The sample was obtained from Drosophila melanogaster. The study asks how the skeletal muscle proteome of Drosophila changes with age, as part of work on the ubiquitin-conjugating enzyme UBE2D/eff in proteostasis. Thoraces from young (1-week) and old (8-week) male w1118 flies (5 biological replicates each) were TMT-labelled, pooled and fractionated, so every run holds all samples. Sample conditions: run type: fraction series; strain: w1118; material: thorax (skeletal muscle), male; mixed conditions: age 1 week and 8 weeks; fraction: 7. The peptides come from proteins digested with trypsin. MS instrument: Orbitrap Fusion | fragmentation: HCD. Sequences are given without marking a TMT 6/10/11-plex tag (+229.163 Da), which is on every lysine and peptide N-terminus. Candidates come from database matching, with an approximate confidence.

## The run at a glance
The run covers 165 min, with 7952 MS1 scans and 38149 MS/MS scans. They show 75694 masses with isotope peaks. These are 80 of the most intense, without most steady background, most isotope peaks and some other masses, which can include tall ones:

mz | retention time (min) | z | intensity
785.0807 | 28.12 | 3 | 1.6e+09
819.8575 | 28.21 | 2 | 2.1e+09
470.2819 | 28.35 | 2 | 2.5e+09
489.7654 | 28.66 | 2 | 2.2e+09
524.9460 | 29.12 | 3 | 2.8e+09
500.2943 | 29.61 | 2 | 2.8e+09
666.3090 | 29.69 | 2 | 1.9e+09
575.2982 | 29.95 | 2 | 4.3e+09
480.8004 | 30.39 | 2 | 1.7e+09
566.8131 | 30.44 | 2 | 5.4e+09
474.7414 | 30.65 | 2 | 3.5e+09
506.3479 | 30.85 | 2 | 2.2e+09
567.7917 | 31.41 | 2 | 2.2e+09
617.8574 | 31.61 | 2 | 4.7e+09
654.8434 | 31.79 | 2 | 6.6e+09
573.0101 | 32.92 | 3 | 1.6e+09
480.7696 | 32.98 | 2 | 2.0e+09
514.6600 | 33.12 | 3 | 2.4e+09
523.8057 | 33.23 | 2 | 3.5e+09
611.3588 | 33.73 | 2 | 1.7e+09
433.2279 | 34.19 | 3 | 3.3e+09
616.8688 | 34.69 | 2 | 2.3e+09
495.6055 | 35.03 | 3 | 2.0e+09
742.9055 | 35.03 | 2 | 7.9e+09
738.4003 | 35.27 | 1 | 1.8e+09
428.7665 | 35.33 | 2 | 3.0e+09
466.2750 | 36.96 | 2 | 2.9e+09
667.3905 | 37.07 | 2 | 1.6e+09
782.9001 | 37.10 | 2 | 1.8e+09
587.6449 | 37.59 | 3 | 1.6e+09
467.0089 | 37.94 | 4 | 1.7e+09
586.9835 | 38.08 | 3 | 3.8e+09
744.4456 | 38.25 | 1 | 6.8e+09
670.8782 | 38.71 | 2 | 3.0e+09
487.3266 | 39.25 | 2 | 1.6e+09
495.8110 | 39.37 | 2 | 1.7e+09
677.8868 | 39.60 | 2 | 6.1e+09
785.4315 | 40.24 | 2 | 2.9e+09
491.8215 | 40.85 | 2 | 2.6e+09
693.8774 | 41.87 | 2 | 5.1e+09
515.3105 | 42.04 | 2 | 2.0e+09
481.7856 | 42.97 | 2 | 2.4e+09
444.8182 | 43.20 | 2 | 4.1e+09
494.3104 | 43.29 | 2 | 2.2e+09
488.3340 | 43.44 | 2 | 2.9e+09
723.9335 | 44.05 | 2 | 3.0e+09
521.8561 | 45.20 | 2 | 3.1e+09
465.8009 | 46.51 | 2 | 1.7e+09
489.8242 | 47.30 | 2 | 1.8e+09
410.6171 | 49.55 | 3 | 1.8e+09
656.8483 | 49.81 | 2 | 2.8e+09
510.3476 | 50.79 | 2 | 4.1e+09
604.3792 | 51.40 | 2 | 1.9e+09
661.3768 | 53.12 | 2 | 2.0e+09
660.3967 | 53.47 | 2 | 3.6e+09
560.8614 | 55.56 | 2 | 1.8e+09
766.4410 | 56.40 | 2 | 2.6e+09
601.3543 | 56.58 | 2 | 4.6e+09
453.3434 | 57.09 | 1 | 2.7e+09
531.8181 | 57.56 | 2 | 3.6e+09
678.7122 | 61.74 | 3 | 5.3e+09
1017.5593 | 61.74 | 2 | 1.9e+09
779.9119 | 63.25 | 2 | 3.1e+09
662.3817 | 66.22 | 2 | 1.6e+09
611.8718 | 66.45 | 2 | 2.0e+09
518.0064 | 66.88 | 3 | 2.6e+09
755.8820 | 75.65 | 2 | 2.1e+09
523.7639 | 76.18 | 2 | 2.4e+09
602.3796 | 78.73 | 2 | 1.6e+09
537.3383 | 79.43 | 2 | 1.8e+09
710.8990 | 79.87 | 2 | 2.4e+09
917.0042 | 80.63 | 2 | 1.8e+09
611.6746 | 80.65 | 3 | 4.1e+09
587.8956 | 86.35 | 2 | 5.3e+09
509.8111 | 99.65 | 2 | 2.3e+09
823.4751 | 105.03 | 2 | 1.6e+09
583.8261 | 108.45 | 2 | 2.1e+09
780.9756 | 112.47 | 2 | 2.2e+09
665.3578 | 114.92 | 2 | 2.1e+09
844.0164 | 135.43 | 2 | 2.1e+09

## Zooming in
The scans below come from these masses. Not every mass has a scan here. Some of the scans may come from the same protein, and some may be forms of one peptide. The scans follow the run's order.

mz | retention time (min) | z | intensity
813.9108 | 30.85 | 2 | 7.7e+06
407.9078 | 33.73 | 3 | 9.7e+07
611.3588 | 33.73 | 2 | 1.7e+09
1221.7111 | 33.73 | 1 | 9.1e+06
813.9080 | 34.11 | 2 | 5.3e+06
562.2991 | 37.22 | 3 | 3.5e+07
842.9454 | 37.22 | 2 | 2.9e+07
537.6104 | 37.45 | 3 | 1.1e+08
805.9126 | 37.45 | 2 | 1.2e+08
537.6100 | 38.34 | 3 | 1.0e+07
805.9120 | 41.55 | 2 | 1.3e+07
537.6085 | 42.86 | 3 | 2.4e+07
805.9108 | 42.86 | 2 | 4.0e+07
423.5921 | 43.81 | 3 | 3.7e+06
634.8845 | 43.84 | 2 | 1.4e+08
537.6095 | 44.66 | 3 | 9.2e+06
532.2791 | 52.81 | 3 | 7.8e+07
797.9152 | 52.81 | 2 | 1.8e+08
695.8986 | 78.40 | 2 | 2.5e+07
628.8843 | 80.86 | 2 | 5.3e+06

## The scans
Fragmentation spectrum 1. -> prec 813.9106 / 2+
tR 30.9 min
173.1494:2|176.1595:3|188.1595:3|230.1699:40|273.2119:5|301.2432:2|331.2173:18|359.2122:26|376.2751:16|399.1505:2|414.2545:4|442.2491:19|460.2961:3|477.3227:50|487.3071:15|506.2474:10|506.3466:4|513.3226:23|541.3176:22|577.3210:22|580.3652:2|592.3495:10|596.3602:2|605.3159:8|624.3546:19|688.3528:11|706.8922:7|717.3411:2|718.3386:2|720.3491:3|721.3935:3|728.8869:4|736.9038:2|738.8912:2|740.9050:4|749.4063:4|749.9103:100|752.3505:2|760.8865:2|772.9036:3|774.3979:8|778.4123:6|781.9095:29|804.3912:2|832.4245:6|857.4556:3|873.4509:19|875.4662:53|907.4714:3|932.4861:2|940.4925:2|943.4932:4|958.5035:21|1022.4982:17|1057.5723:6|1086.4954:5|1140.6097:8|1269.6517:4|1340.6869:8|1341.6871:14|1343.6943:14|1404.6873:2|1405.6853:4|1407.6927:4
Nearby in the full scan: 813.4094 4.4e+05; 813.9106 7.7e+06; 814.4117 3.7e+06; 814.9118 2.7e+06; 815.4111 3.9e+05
Identified fragments: 376.28 y1 +K; 477.32 y2 +T; 592.35 y3 +D; 721.39 y4 +E; 778.41 y5 +G; 875.47 y6 +P; 1022.50 y7 +M(+15.99); 359.21 b1 +E; 506.25 b2 +M(+15.99); 605.32 b3 +V; 752.35 b4 +M(+15.99); 460.30 y2-NH3; 857.46 y6-H2O; 958.50 y7-CH4SO; 1057.57 y8-CH4SO; 442.25 b2-CH4SO; 541.32 b3-CH4SO; 688.35 b4-CH4SO; 1086.50 b8-CH4SO; 331.22 a1; 577.32 a3; 781.91 prec-CH4SO^2; 399.15 int PGED; 230.17 intact tag
Leading candidate: EM(+15.99)VM(+15.99)PGEDTK [very strong, 99%]

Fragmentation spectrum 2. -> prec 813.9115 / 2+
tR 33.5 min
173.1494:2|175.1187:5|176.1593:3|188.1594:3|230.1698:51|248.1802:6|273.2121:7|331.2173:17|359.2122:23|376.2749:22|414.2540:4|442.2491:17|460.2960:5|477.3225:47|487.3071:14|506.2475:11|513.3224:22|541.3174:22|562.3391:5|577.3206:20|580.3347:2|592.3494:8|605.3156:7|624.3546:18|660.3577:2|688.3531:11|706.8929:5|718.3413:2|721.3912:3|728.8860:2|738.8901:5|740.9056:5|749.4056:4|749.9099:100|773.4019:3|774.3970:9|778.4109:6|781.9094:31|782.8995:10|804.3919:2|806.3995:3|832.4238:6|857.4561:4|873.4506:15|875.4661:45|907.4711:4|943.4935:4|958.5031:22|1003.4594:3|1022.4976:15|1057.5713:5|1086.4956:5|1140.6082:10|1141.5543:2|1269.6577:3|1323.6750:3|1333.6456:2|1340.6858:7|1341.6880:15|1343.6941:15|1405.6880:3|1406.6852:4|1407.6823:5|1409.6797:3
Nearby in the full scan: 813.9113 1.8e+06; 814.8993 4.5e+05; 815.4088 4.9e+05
Same precursor as scan 1, but 3 min later. Shared peaks include scan 1's b3, y1, y2, y3, y4, y5, y6 and y7.
Identified fragments: 376.27 y1 +K; 477.32 y2 +T; 592.35 y3 +D; 721.39 y4 +E; 778.41 y5 +G; 875.47 y6 +P; 1022.50 y7 +M(+15.99); 359.21 b1 +E; 506.25 b2 +M(+15.99); 605.32 b3 +V; 460.30 y2-NH3; 857.46 y6-H2O; 958.50 y7-CH4SO; 1057.57 y8-CH4SO; 442.25 b2-CH4SO; 541.32 b3-CH4SO; 688.35 b4-CH4SO; 1086.50 b8-CH4SO; 331.22 a1; 577.32 a3; 781.91 prec-CH4SO^2; 230.17 intact tag
Leading candidate: EM(+15.99)VM(+15.99)PGEDTK [very strong, 99%]

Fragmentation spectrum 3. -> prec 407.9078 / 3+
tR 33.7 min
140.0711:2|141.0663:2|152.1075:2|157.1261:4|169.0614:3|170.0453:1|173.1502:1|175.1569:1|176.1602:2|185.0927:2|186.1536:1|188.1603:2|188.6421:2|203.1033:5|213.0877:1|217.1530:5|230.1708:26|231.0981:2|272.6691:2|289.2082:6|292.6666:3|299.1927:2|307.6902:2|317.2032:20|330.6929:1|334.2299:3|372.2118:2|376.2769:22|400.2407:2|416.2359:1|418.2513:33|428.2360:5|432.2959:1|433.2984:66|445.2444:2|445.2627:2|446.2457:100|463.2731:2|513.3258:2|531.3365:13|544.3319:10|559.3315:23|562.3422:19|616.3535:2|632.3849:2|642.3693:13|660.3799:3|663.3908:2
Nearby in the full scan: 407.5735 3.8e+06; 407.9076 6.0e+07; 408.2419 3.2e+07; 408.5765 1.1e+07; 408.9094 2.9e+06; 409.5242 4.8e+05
Identified fragments: 376.28 y1 +K; 188.64 y1^2; 433.30 y2 +G; 217.15 y2^2; 562.34 y3 +E; 663.39 y4 +T; 317.20 b1 +S; 446.25 b2 +E; 559.33 b3 +L; 660.38 b4 +T; 544.33 y3-H2O; 272.67 y3-H2O^2; 428.24 b2-H2O; 642.37 b4-H2O; 289.21 a1; 418.25 a2; 531.34 a3; 632.38 a4; 203.10 int TE-CO; 213.09 int TE-H2O; 231.10 int TE; 230.17 intact tag
Leading candidate: SELTEGK [very strong, 98%]

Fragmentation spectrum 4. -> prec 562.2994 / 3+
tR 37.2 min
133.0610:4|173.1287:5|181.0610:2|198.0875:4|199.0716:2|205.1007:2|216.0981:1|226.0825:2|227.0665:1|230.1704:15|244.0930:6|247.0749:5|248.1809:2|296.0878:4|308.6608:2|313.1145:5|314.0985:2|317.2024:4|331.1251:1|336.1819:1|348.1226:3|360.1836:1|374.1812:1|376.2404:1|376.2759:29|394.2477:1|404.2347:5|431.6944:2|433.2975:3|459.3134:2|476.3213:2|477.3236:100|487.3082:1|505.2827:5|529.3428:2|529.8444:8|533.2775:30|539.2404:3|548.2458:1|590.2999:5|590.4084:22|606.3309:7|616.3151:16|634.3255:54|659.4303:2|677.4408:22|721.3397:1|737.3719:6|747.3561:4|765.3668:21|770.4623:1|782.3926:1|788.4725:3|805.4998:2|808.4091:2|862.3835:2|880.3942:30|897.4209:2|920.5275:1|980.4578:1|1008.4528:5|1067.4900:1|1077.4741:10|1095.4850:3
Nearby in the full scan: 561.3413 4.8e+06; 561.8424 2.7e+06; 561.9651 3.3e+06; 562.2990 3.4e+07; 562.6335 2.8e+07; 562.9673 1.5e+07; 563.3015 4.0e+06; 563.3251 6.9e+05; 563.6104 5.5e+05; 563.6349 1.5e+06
Identified fragments: 376.28 y1 +K; 477.32 y2 +T; 590.41 y3 +I; 677.44 y4 +S; 805.50 y5 +Q; 920.53 y6 +D; 317.20 b1 +S; 404.23 b2 +S; 533.28 b3 +E; 634.33 b4 +T; 765.37 b5 +M; 880.39 b6 +D; 1008.45 b7 +Q; 1095.49 b8 +S; 459.31 y2-H2O; 659.43 y4-H2O; 788.47 y5-NH3; 394.25 y5-H2O^2; 616.32 b4-H2O; 747.36 b5-H2O; 862.38 b6-H2O; 1077.47 b8-H2O; 376.24 a2; 505.28 a3; 606.33 a4; 737.37 a5; 980.46 a7; 1067.49 a8; 198.09 int QS-H2O; 216.10 int QS; 244.09 int DQ; 247.07 int MD; 313.11 int DQS-H2O; 331.13 int DQS; 348.12 int TMD; 230.17 intact tag
Leading candidate: SSETMDQSITK [very strong, 99%]

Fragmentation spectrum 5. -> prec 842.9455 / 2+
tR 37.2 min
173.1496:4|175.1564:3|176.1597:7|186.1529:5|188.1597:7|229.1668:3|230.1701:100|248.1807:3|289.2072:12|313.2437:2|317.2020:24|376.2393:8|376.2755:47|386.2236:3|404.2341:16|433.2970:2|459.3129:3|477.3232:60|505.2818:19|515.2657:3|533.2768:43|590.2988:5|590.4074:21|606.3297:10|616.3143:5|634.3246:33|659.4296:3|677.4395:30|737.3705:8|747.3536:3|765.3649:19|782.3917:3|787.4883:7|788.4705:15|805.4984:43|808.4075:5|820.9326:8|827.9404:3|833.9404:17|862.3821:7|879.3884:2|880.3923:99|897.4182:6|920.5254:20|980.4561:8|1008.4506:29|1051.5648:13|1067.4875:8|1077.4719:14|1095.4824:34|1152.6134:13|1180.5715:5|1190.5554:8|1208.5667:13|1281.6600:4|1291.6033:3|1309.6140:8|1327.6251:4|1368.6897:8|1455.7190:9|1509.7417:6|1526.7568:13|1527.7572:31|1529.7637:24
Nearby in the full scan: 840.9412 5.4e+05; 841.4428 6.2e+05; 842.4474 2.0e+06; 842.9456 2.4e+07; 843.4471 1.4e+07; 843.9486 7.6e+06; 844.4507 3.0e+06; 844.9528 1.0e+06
Same neutral mass as scan 4, at another charge and at about the same time. The peaks in common include that scan's b7, b8, y1, y2, y3, y4, y5 and y6.
Identified fragments: 376.28 y1 +K; 477.32 y2 +T; 590.41 y3 +I; 677.44 y4 +S; 805.50 y5 +Q; 920.53 y6 +D; 1051.56 y7 +M; 1152.61 y8 +T; 1281.66 y9 +E; 1368.69 y10 +S; 317.20 b1 +S; 404.23 b2 +S; 533.28 b3 +E; 634.32 b4 +T; 765.36 b5 +M; 880.39 b6 +D; 1008.45 b7 +Q; 1095.48 b8 +S; 1208.57 b9 +I; 1309.61 b10 +T; 459.31 y2-H2O; 659.43 y4-H2O; 787.49 y5-H2O; 788.47 y5-NH3; 386.22 b2-H2O; 515.27 b3-H2O; 616.31 b4-H2O; 747.35 b5-H2O; 862.38 b6-H2O; 1077.47 b8-H2O; 1190.56 b9-H2O; 1291.60 b10-H2O; 289.21 a1; 376.24 a2; 505.28 a3; 606.33 a4; 737.37 a5; 980.46 a7; 1067.49 a8; 1180.57 a9; 833.94 prec-H2O^2; 230.17 intact tag
Leading candidate: SSETMDQSITK [very strong, 99%]

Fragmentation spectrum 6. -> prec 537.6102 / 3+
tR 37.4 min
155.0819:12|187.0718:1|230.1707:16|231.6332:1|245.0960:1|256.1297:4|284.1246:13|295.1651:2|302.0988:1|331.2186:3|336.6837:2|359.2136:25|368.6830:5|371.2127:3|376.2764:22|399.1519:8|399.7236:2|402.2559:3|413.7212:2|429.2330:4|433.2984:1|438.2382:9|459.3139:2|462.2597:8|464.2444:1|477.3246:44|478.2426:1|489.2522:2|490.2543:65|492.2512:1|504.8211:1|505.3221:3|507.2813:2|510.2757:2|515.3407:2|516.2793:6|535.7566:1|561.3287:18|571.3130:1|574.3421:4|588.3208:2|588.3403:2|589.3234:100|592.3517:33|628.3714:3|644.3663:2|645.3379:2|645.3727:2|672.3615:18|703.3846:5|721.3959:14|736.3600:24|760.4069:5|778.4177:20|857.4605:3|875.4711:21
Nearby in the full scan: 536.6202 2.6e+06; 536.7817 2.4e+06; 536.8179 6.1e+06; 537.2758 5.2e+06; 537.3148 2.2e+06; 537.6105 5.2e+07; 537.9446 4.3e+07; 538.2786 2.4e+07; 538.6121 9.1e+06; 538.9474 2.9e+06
Compared with scan 1, the neutral mass is about 16.00 Da lighter. Shared peaks include scan 1's b1, y1, y2, y3, y4, y5 and y6. Moved by the same mass: that scan's b2 to 490.25, b3 to 589.32, b4 to 736.36.
Identified fragments: 376.28 y1 +K; 477.32 y2 +T; 592.35 y3 +D; 721.40 y4 +E; 778.42 y5 +G; 875.47 y6 +P; 438.24 y6^2; 359.21 b1 +E; 490.25 b2 +M; 589.32 b3 +V; 736.36 b4 +M(+15.99); 459.31 y2-H2O; 574.34 y3-H2O; 703.38 y4-H2O; 760.41 y5-H2O; 857.46 y6-H2O; 429.23 y6-H2O^2; 571.31 b3-H2O; 672.36 b4-CH4SO; 331.22 a1; 462.26 a2; 561.33 a3; 516.28 prec-CH4SO^3; 155.08 int PG; 187.07 int GE; 245.10 int M(+15.99)P; 284.12 int PGE; 302.10 int GED; 399.15 int PGED; 230.17 intact tag
Leading candidate: EMVM(+15.99)PGEDTK [very strong, 99%]

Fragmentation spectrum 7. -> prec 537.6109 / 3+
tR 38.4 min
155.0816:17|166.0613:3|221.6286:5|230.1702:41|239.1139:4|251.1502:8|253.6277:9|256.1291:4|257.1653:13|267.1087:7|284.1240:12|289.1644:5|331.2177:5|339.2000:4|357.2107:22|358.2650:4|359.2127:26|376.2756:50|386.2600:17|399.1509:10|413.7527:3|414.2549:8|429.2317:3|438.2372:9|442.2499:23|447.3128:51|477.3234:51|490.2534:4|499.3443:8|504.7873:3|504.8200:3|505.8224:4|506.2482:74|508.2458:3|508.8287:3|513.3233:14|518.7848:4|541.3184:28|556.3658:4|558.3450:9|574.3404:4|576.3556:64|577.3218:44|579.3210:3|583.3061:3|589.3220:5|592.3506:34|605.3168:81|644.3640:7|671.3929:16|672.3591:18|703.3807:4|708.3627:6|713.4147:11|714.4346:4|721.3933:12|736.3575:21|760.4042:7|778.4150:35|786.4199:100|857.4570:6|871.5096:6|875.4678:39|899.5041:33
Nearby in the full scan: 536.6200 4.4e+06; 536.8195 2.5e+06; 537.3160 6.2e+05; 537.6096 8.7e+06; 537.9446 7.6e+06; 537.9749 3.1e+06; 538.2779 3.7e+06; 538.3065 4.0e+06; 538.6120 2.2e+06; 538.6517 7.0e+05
The same precursor as scan 6. A modification may sit on another residue here, which would move the fragments between the two sites. Shared peaks include scan 6's b4, y1, y2, y3, y4, y5, y6 and y6^2.
Identified fragments: 376.28 y1 +K; 477.32 y2 +T; 592.35 y3 +D; 721.39 y4 +E; 778.42 y5 +G; 875.47 y6 +P; 438.24 y6^2; 359.21 b1 +E; 506.25 b2 +M(+15.99); 605.32 b3 +V; 736.36 b4 +M; 358.27 y1-H2O; 574.34 y3-H2O; 703.38 y4-H2O; 760.40 y5-H2O; 857.46 y6-H2O; 429.23 y6-H2O^2; 442.25 b2-CH4SO; 541.32 b3-CH4SO; 672.36 b4-CH4SO; 331.22 a1; 577.32 a3; 708.36 a4; 155.08 int PG; 284.12 int PGE; 399.15 int PGED; 230.17 intact tag
Leading candidate: EM(+15.99)VMPGEDTK [very strong, 99%]

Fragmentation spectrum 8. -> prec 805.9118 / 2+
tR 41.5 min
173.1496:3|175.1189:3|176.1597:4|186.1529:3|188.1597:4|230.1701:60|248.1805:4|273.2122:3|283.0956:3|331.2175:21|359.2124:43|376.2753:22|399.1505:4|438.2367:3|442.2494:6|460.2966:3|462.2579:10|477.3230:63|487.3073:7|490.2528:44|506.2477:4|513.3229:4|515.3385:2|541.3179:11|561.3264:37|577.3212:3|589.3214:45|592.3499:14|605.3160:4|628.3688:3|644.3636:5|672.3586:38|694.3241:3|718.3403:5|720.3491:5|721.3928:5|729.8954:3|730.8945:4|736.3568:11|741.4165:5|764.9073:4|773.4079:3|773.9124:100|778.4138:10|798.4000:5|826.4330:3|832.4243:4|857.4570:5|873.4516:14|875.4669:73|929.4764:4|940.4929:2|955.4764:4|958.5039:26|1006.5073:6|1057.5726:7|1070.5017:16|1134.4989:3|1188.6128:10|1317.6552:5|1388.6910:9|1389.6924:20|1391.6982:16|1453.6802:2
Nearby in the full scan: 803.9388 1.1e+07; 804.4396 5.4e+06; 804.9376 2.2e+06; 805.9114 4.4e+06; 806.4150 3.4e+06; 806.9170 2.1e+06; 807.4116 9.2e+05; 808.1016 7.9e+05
Same neutral mass as scan 6, in a different charge state, but 4 min later. Recurring here: scan 6's b4, y1, y2, y3, y4, y5, y6 and y6^2.
Identified fragments: 376.28 y1 +K; 477.32 y2 +T; 592.35 y3 +D; 721.39 y4 +E; 778.41 y5 +G; 875.47 y6 +P; 438.24 y6^2; 359.21 b1 +E; 490.25 b2 +M; 589.32 b3 +V; 736.36 b4 +M(+15.99); 1134.50 b8; 460.30 y2-NH3; 857.46 y6-H2O; 958.50 y7-CH4SO; 1057.57 y8-CH4SO; 1188.61 y9-CH4SO; 672.36 b4-CH4SO; 718.34 b4-H2O; 826.43 b6-CH4SO; 955.48 b7-CH4SO; 1070.50 b8-CH4SO; 331.22 a1; 462.26 a2; 561.33 a3; 773.91 prec-CH4SO^2; 399.15 int PGED; 230.17 intact tag
Leading candidate: EMVM(+15.99)PGEDTK [strong, 90%]; else EM(+15.99)VMPGEDTK [very weak, 5%]
The peaks do not settle the modification site.

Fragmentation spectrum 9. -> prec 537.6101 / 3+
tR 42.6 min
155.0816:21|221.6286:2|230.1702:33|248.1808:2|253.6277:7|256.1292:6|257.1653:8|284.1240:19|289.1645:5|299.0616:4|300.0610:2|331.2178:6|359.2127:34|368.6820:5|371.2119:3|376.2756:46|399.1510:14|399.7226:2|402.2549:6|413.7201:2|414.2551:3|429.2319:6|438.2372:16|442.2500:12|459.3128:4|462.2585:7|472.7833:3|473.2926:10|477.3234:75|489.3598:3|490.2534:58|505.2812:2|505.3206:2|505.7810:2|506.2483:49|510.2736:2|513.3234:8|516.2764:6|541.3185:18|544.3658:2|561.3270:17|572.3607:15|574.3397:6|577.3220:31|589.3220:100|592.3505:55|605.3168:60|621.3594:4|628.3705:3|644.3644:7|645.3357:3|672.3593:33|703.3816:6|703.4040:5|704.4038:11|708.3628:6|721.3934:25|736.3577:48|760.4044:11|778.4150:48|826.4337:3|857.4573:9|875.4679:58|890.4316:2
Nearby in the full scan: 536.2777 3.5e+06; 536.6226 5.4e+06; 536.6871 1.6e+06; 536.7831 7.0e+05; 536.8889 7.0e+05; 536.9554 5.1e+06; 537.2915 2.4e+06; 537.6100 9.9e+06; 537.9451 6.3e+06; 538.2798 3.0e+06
The same precursor as scan 6, but 5 min later. A modification may sit on another residue here, which would move the fragments between the two sites. Shared peaks include that scan's b4, y1, y2, y3, y4, y5, y6 and y6^2.
Identified fragments: 376.28 y1 +K; 477.32 y2 +T; 592.35 y3 +D; 721.39 y4 +E; 778.42 y5 +G; 875.47 y6 +P; 438.24 y6^2; 359.21 b1 +E; 506.25 b2 +M(+15.99); 605.32 b3 +V; 736.36 b4 +M; 890.43 b6 +PG; 459.31 y2-H2O; 574.34 y3-H2O; 703.38 y4-H2O; 760.40 y5-H2O; 857.46 y6-H2O; 429.23 y6-H2O^2; 442.25 b2-CH4SO; 541.32 b3-CH4SO; 672.36 b4-CH4SO; 826.43 b6-CH4SO; 331.22 a1; 577.32 a3; 708.36 a4; 516.28 prec-CH4SO^3; 155.08 int PG; 284.12 int PGE; 399.15 int PGED; 230.17 intact tag
Leading candidate: EM(+15.99)VMPGEDTK [moderate, 70%]; else EMVM(+15.99)PGEDTK [very weak, 25%]
The peaks do not settle the modification site.

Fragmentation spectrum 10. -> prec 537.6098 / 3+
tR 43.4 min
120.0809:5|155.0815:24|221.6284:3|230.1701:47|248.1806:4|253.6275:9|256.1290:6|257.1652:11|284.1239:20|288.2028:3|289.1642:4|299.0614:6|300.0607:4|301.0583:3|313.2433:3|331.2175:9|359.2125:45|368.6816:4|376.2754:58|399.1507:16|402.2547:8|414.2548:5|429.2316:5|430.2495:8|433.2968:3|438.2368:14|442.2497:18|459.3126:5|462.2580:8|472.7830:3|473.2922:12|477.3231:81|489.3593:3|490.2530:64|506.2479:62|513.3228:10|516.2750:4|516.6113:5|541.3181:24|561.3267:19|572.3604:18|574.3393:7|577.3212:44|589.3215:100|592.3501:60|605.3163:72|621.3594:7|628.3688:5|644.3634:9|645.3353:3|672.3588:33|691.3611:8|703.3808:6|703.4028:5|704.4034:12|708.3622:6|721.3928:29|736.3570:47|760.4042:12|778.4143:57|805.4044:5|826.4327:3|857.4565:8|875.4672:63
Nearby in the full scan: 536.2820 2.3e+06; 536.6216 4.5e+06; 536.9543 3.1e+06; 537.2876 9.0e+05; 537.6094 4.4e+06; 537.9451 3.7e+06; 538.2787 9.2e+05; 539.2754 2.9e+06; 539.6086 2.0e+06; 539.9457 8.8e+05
The same precursor as scan 6, but 6 min later. A modification may sit on another residue here, which would move the fragments between the two sites. The peaks in common include scan 6's b4, y1, y2, y3, y4, y5, y6 and y6^2.
Identified fragments: 376.28 y1 +K; 477.32 y2 +T; 592.35 y3 +D; 721.39 y4 +E; 778.41 y5 +G; 875.47 y6 +P; 438.24 y6^2; 359.21 b1 +E; 506.25 b2 +M(+15.99); 605.32 b3 +V; 736.36 b4 +M; 459.31 y2-H2O; 574.34 y3-H2O; 703.38 y4-H2O; 760.40 y5-H2O; 857.46 y6-H2O; 429.23 y6-H2O^2; 442.25 b2-CH4SO; 541.32 b3-CH4SO; 672.36 b4-CH4SO; 826.43 b6-CH4SO; 331.22 a1; 577.32 a3; 708.36 a4; 516.28 prec-CH4SO^3; 155.08 int PG; 284.12 int PGE; 399.15 int PGED; 230.17 intact tag; 516.61 prec-CH4SO^3 M+1
Leading candidate: EM(+15.99)VMPGEDTK [moderate, 70%]; else EMVM(+15.99)PGEDTK [very weak, 30%]
The peaks do not settle the modification site.

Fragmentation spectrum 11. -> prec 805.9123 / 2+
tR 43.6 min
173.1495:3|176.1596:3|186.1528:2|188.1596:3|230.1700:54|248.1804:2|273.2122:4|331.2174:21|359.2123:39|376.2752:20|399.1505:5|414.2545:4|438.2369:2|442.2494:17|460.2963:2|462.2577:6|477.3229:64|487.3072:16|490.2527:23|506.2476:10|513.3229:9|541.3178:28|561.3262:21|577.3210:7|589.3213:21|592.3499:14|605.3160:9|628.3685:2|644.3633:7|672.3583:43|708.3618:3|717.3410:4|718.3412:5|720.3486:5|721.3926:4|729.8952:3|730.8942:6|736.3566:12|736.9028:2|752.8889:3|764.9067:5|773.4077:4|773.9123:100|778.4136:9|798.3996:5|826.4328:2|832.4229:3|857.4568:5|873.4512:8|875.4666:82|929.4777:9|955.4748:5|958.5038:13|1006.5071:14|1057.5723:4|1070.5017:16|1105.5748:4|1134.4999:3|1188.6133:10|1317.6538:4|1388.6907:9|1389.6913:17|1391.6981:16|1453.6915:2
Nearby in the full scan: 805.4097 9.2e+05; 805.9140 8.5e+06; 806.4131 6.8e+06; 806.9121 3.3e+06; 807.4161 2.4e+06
The same neutral mass as scan 7, at another charge, but 5 min later. The peaks in common include scan 7's b4, y1, y2, y3, y4, y5, y6 and y6^2.
Identified fragments: 376.28 y1 +K; 477.32 y2 +T; 592.35 y3 +D; 721.39 y4 +E; 778.41 y5 +G; 875.47 y6 +P; 438.24 y6^2; 1006.51 y7 +M; 1105.57 y8 +V; 359.21 b1 +E; 506.25 b2 +M(+15.99); 605.32 b3 +V; 736.36 b4 +M; 1134.50 b8; 460.30 y2-NH3; 857.46 y6-H2O; 1188.61 y9-CH4SO; 442.25 b2-CH4SO; 541.32 b3-CH4SO; 672.36 b4-CH4SO; 718.34 b4-H2O; 826.43 b6-CH4SO; 955.47 b7-CH4SO; 1070.50 b8-CH4SO; 331.22 a1; 577.32 a3; 708.36 a4; 773.91 prec-CH4SO^2; 399.15 int PGED; 230.17 intact tag
Leading candidate: EM(+15.99)VMPGEDTK [very strong, 98%]

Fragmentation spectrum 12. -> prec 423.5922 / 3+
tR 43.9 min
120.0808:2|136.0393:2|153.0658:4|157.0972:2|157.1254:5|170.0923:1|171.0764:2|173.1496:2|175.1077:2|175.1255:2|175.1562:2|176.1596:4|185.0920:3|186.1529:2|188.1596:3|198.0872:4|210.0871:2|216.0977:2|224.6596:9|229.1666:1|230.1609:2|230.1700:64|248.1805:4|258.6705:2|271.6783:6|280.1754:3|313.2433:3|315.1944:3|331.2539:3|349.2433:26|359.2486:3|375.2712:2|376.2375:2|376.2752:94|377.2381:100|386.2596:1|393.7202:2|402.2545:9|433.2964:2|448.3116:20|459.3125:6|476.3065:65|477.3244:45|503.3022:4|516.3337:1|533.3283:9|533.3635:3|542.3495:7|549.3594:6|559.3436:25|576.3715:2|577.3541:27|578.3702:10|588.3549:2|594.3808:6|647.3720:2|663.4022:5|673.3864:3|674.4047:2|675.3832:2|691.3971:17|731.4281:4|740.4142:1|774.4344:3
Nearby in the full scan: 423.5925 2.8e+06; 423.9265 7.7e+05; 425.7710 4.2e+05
Identified fragments: 376.28 y1 +K; 477.32 y2 +T; 578.37 y3 +T; 377.24 b1 +F; 476.31 b2 +V; 577.35 b3 +T; 691.40 b4 +N; 359.25 y1-NH3; 459.31 y2-H2O; 230.16 y2-H2O^2; 674.40 y4-H2O; 675.38 y4-NH3; 559.34 b3-H2O; 673.39 b4-H2O; 774.43 b5-H2O; 349.24 a1; 448.31 a2; 549.36 a3; 663.40 a4; 198.09 int TN-H2O; 216.10 int TN; 120.08 Imm-F; 230.17 intact tag
Leading candidate: FVTNTTK [very strong, 98%]

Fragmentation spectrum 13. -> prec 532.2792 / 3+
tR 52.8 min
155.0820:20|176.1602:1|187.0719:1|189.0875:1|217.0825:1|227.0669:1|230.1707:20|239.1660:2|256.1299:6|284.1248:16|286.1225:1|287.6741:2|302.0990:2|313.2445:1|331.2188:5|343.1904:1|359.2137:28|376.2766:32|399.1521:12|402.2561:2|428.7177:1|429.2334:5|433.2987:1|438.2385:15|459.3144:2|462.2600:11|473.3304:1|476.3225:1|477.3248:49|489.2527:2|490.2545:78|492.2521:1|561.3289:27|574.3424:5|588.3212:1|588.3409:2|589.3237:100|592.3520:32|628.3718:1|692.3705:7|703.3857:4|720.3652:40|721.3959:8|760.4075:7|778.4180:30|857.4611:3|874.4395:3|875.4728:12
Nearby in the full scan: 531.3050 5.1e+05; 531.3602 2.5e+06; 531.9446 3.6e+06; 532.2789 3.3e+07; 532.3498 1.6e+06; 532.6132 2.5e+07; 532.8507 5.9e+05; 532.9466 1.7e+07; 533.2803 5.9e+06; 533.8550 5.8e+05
Compared with scan 6, the neutral mass is about 15.99 Da lighter. The peaks in common include scan 6's b3, y1, y2, y3, y4, y5, y6 and y6^2. Shifted by that mass: scan 6's b4 to 720.37.
Identified fragments: 376.28 y1 +K; 477.32 y2 +T; 239.17 y2^2; 592.35 y3 +D; 721.40 y4 +E; 778.42 y5 +G; 875.47 y6 +P; 438.24 y6^2; 359.21 b1 +E; 490.25 b2 +M; 589.32 b3 +V; 720.37 b4 +M; 874.44 b6 +PG; 459.31 y2-H2O; 574.34 y3-H2O; 287.67 y3-H2O^2; 703.39 y4-H2O; 760.41 y5-H2O; 857.46 y6-H2O; 429.23 y6-H2O^2; 331.22 a1; 462.26 a2; 561.33 a3; 692.37 a4; 155.08 int PG; 187.07 int GE; 189.09 int DT-CO; 217.08 int DT; 284.12 int PGE; 286.12 int MPG; 302.10 int GED; 399.15 int PGED; 230.17 intact tag
Leading candidate: EMVMPGEDTK [very strong, 99%]

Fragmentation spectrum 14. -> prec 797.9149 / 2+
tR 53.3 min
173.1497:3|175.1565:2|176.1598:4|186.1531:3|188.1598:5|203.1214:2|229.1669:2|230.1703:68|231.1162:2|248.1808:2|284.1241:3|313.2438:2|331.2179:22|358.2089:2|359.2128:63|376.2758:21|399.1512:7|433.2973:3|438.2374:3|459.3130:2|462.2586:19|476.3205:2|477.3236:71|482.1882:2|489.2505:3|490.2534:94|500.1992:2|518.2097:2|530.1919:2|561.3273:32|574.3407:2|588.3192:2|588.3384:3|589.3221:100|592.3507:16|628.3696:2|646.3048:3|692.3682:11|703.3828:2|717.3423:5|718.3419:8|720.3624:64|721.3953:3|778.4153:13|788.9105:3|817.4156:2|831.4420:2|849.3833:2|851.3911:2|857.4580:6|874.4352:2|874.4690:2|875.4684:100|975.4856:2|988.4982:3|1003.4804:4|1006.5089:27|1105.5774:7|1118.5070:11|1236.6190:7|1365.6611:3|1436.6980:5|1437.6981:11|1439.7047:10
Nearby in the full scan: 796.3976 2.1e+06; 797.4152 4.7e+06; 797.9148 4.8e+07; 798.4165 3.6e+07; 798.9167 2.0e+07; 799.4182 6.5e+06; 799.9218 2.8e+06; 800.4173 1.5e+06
The same neutral mass as scan 13, in a different charge state. Shared peaks include that scan's b6, y1, y2, y3, y4, y5, y6 and y6^2.
Identified fragments: 376.28 y1 +K; 477.32 y2 +T; 592.35 y3 +D; 721.40 y4 +E; 778.42 y5 +G; 875.47 y6 +P; 438.24 y6^2; 1006.51 y7 +M; 1105.58 y8 +V; 1236.62 y9 +M; 359.21 b1 +E; 490.25 b2 +M; 589.32 b3 +V; 720.36 b4 +M; 817.42 b5 +P; 874.44 b6 +G; 1003.48 b7 +E; 1118.51 b8 +D; 459.31 y2-H2O; 574.34 y3-H2O; 703.38 y4-H2O; 857.46 y6-H2O; 988.50 y7-H2O; 331.22 a1; 462.26 a2; 561.33 a3; 692.37 a4; 975.49 a7; 788.91 prec-H2O^2; 203.12 int MV-CO; 231.12 int MV; 284.12 int PGE; 399.15 int PGED; 500.20 int PGEDT; 230.17 intact tag
Leading candidate: EMVMPGEDTK [very strong, 99%]

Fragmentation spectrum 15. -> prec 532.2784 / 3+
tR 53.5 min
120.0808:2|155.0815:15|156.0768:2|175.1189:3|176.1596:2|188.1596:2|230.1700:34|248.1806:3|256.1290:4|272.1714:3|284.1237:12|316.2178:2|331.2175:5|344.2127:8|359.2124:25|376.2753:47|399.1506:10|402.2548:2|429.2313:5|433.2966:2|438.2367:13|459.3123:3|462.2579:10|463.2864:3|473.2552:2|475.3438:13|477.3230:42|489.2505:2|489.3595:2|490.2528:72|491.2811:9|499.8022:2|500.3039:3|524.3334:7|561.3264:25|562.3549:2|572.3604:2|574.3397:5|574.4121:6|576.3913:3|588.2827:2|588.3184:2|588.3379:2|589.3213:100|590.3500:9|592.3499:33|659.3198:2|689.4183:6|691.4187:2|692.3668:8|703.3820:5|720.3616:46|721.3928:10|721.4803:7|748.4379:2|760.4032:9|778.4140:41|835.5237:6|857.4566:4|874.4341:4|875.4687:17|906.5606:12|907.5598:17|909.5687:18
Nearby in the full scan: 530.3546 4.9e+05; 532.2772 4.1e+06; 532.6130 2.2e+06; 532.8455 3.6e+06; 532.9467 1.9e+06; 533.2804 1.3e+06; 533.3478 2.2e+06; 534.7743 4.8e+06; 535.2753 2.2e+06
The same neutral mass as scan 14, at another charge and at about the same time. Shared peaks include scan 14's b6, y1, y2, y3, y4, y5, y6 and y6^2.
Identified fragments: 376.28 y1 +K; 477.32 y2 +T; 592.35 y3 +D; 721.39 y4 +E; 778.41 y5 +G; 875.47 y6 +P; 438.24 y6^2; 359.21 b1 +E; 490.25 b2 +M; 589.32 b3 +V; 720.36 b4 +M; 874.43 b6 +PG; 459.31 y2-H2O; 574.34 y3-H2O; 703.38 y4-H2O; 760.40 y5-H2O; 857.46 y6-H2O; 429.23 y6-H2O^2; 331.22 a1; 462.26 a2; 561.33 a3; 692.37 a4; 155.08 int PG; 284.12 int PGE; 399.15 int PGED; 230.17 intact tag
Leading candidate: EMVMPGEDTK [very strong, 99%]

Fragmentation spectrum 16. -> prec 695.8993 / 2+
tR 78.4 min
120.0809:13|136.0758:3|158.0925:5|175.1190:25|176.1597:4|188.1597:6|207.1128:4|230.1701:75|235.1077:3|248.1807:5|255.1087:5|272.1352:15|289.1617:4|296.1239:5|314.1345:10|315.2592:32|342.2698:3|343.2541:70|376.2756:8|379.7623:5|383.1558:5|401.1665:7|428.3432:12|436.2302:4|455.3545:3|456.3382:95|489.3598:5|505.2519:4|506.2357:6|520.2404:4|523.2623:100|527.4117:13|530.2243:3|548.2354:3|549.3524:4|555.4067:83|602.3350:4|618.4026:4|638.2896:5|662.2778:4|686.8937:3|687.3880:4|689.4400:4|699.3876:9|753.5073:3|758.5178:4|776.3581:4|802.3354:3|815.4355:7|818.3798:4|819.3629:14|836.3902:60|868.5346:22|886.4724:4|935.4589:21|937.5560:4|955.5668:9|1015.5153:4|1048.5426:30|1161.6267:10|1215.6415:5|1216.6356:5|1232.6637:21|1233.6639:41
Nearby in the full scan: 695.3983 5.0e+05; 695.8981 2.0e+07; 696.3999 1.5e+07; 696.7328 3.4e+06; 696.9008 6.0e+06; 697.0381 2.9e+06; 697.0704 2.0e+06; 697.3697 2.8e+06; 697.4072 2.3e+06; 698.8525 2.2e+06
Identified fragments: 175.12 y1 +R; 289.16 y2 +N; 436.23 y3 +F; 523.26 y4 +S; 638.29 y5 +D; 836.39 y7 +PT; 935.46 y8 +V; 1048.54 y9 +L; 343.25 b1 +L; 456.34 b2 +L; 555.41 b3 +V; 753.51 b5 +PT; 868.53 b6 +D; 955.57 b7 +S; 158.09 y1-NH3; 272.14 y2-NH3; 505.25 y4-H2O; 506.24 y4-NH3; 818.38 y7-H2O; 819.36 y7-NH3; 937.56 b7-H2O; 315.26 a1; 428.34 a2; 527.41 a3; 686.89 prec-H2O^2; 687.39 prec-NH3^2; 207.11 int SF-CO; 235.11 int SF; 296.12 int PTD-H2O; 314.13 int PTD; 401.17 int PTDS; 548.24 int PTDSF; 662.28 int PTDSFN; 120.08 Imm-F; 230.17 intact tag
Leading candidate: LLVPTDSFNR [very strong, 99%]

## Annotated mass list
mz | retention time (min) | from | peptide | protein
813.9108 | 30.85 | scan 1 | EM(+15.99)VM(+15.99)PGEDTK | EfTuM
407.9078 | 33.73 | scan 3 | SELTEGK | EfTuM
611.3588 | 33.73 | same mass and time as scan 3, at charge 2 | SELTEGK | EfTuM
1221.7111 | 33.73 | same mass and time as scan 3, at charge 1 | SELTEGK | EfTuM
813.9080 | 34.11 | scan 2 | EM(+15.99)VM(+15.99)PGEDTK | EfTuM
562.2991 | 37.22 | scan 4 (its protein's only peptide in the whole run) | SSETMDQSITK | Rae1 (rests on one peptide)
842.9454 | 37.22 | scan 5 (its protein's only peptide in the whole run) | SSETMDQSITK | Rae1 (rests on one peptide)
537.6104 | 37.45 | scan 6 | EMVM(+15.99)PGEDTK | EfTuM
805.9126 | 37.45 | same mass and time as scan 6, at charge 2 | EMVM(+15.99)PGEDTK | EfTuM
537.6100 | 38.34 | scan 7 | EM(+15.99)VMPGEDTK | EfTuM
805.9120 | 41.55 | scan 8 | EMVM(+15.99)PGEDTK (site uncertain) | EfTuM
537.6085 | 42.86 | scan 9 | EM(+15.99)VMPGEDTK (site uncertain) | EfTuM
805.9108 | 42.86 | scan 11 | EM(+15.99)VMPGEDTK | EfTuM
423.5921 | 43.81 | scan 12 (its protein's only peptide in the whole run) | FVTNTTK | Haloacid dehalogenase-like hydrolase domain-containing protein 2 (Q9VLM9) (rests on one peptide)
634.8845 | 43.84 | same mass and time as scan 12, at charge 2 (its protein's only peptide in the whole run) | FVTNTTK | Haloacid dehalogenase-like hydrolase domain-containing protein 2 (Q9VLM9) (rests on one peptide)
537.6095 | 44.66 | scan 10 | EM(+15.99)VMPGEDTK (site uncertain) | EfTuM
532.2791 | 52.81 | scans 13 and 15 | EMVMPGEDTK | EfTuM
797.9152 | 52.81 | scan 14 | EMVMPGEDTK | EfTuM
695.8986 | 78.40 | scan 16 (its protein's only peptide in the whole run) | LLVPTDSFNR | Ctl2 (rests on one peptide)
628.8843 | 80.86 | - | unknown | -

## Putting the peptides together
- Scans 1, 2, 3, 6, 7, 8, 9, 10, 11, 13, 14 and 15: 2 peptides of Elongation factor Tu (EfTuM, Q86NS6). These scans cover residues 419-428 and 472-478 of its 489 residues.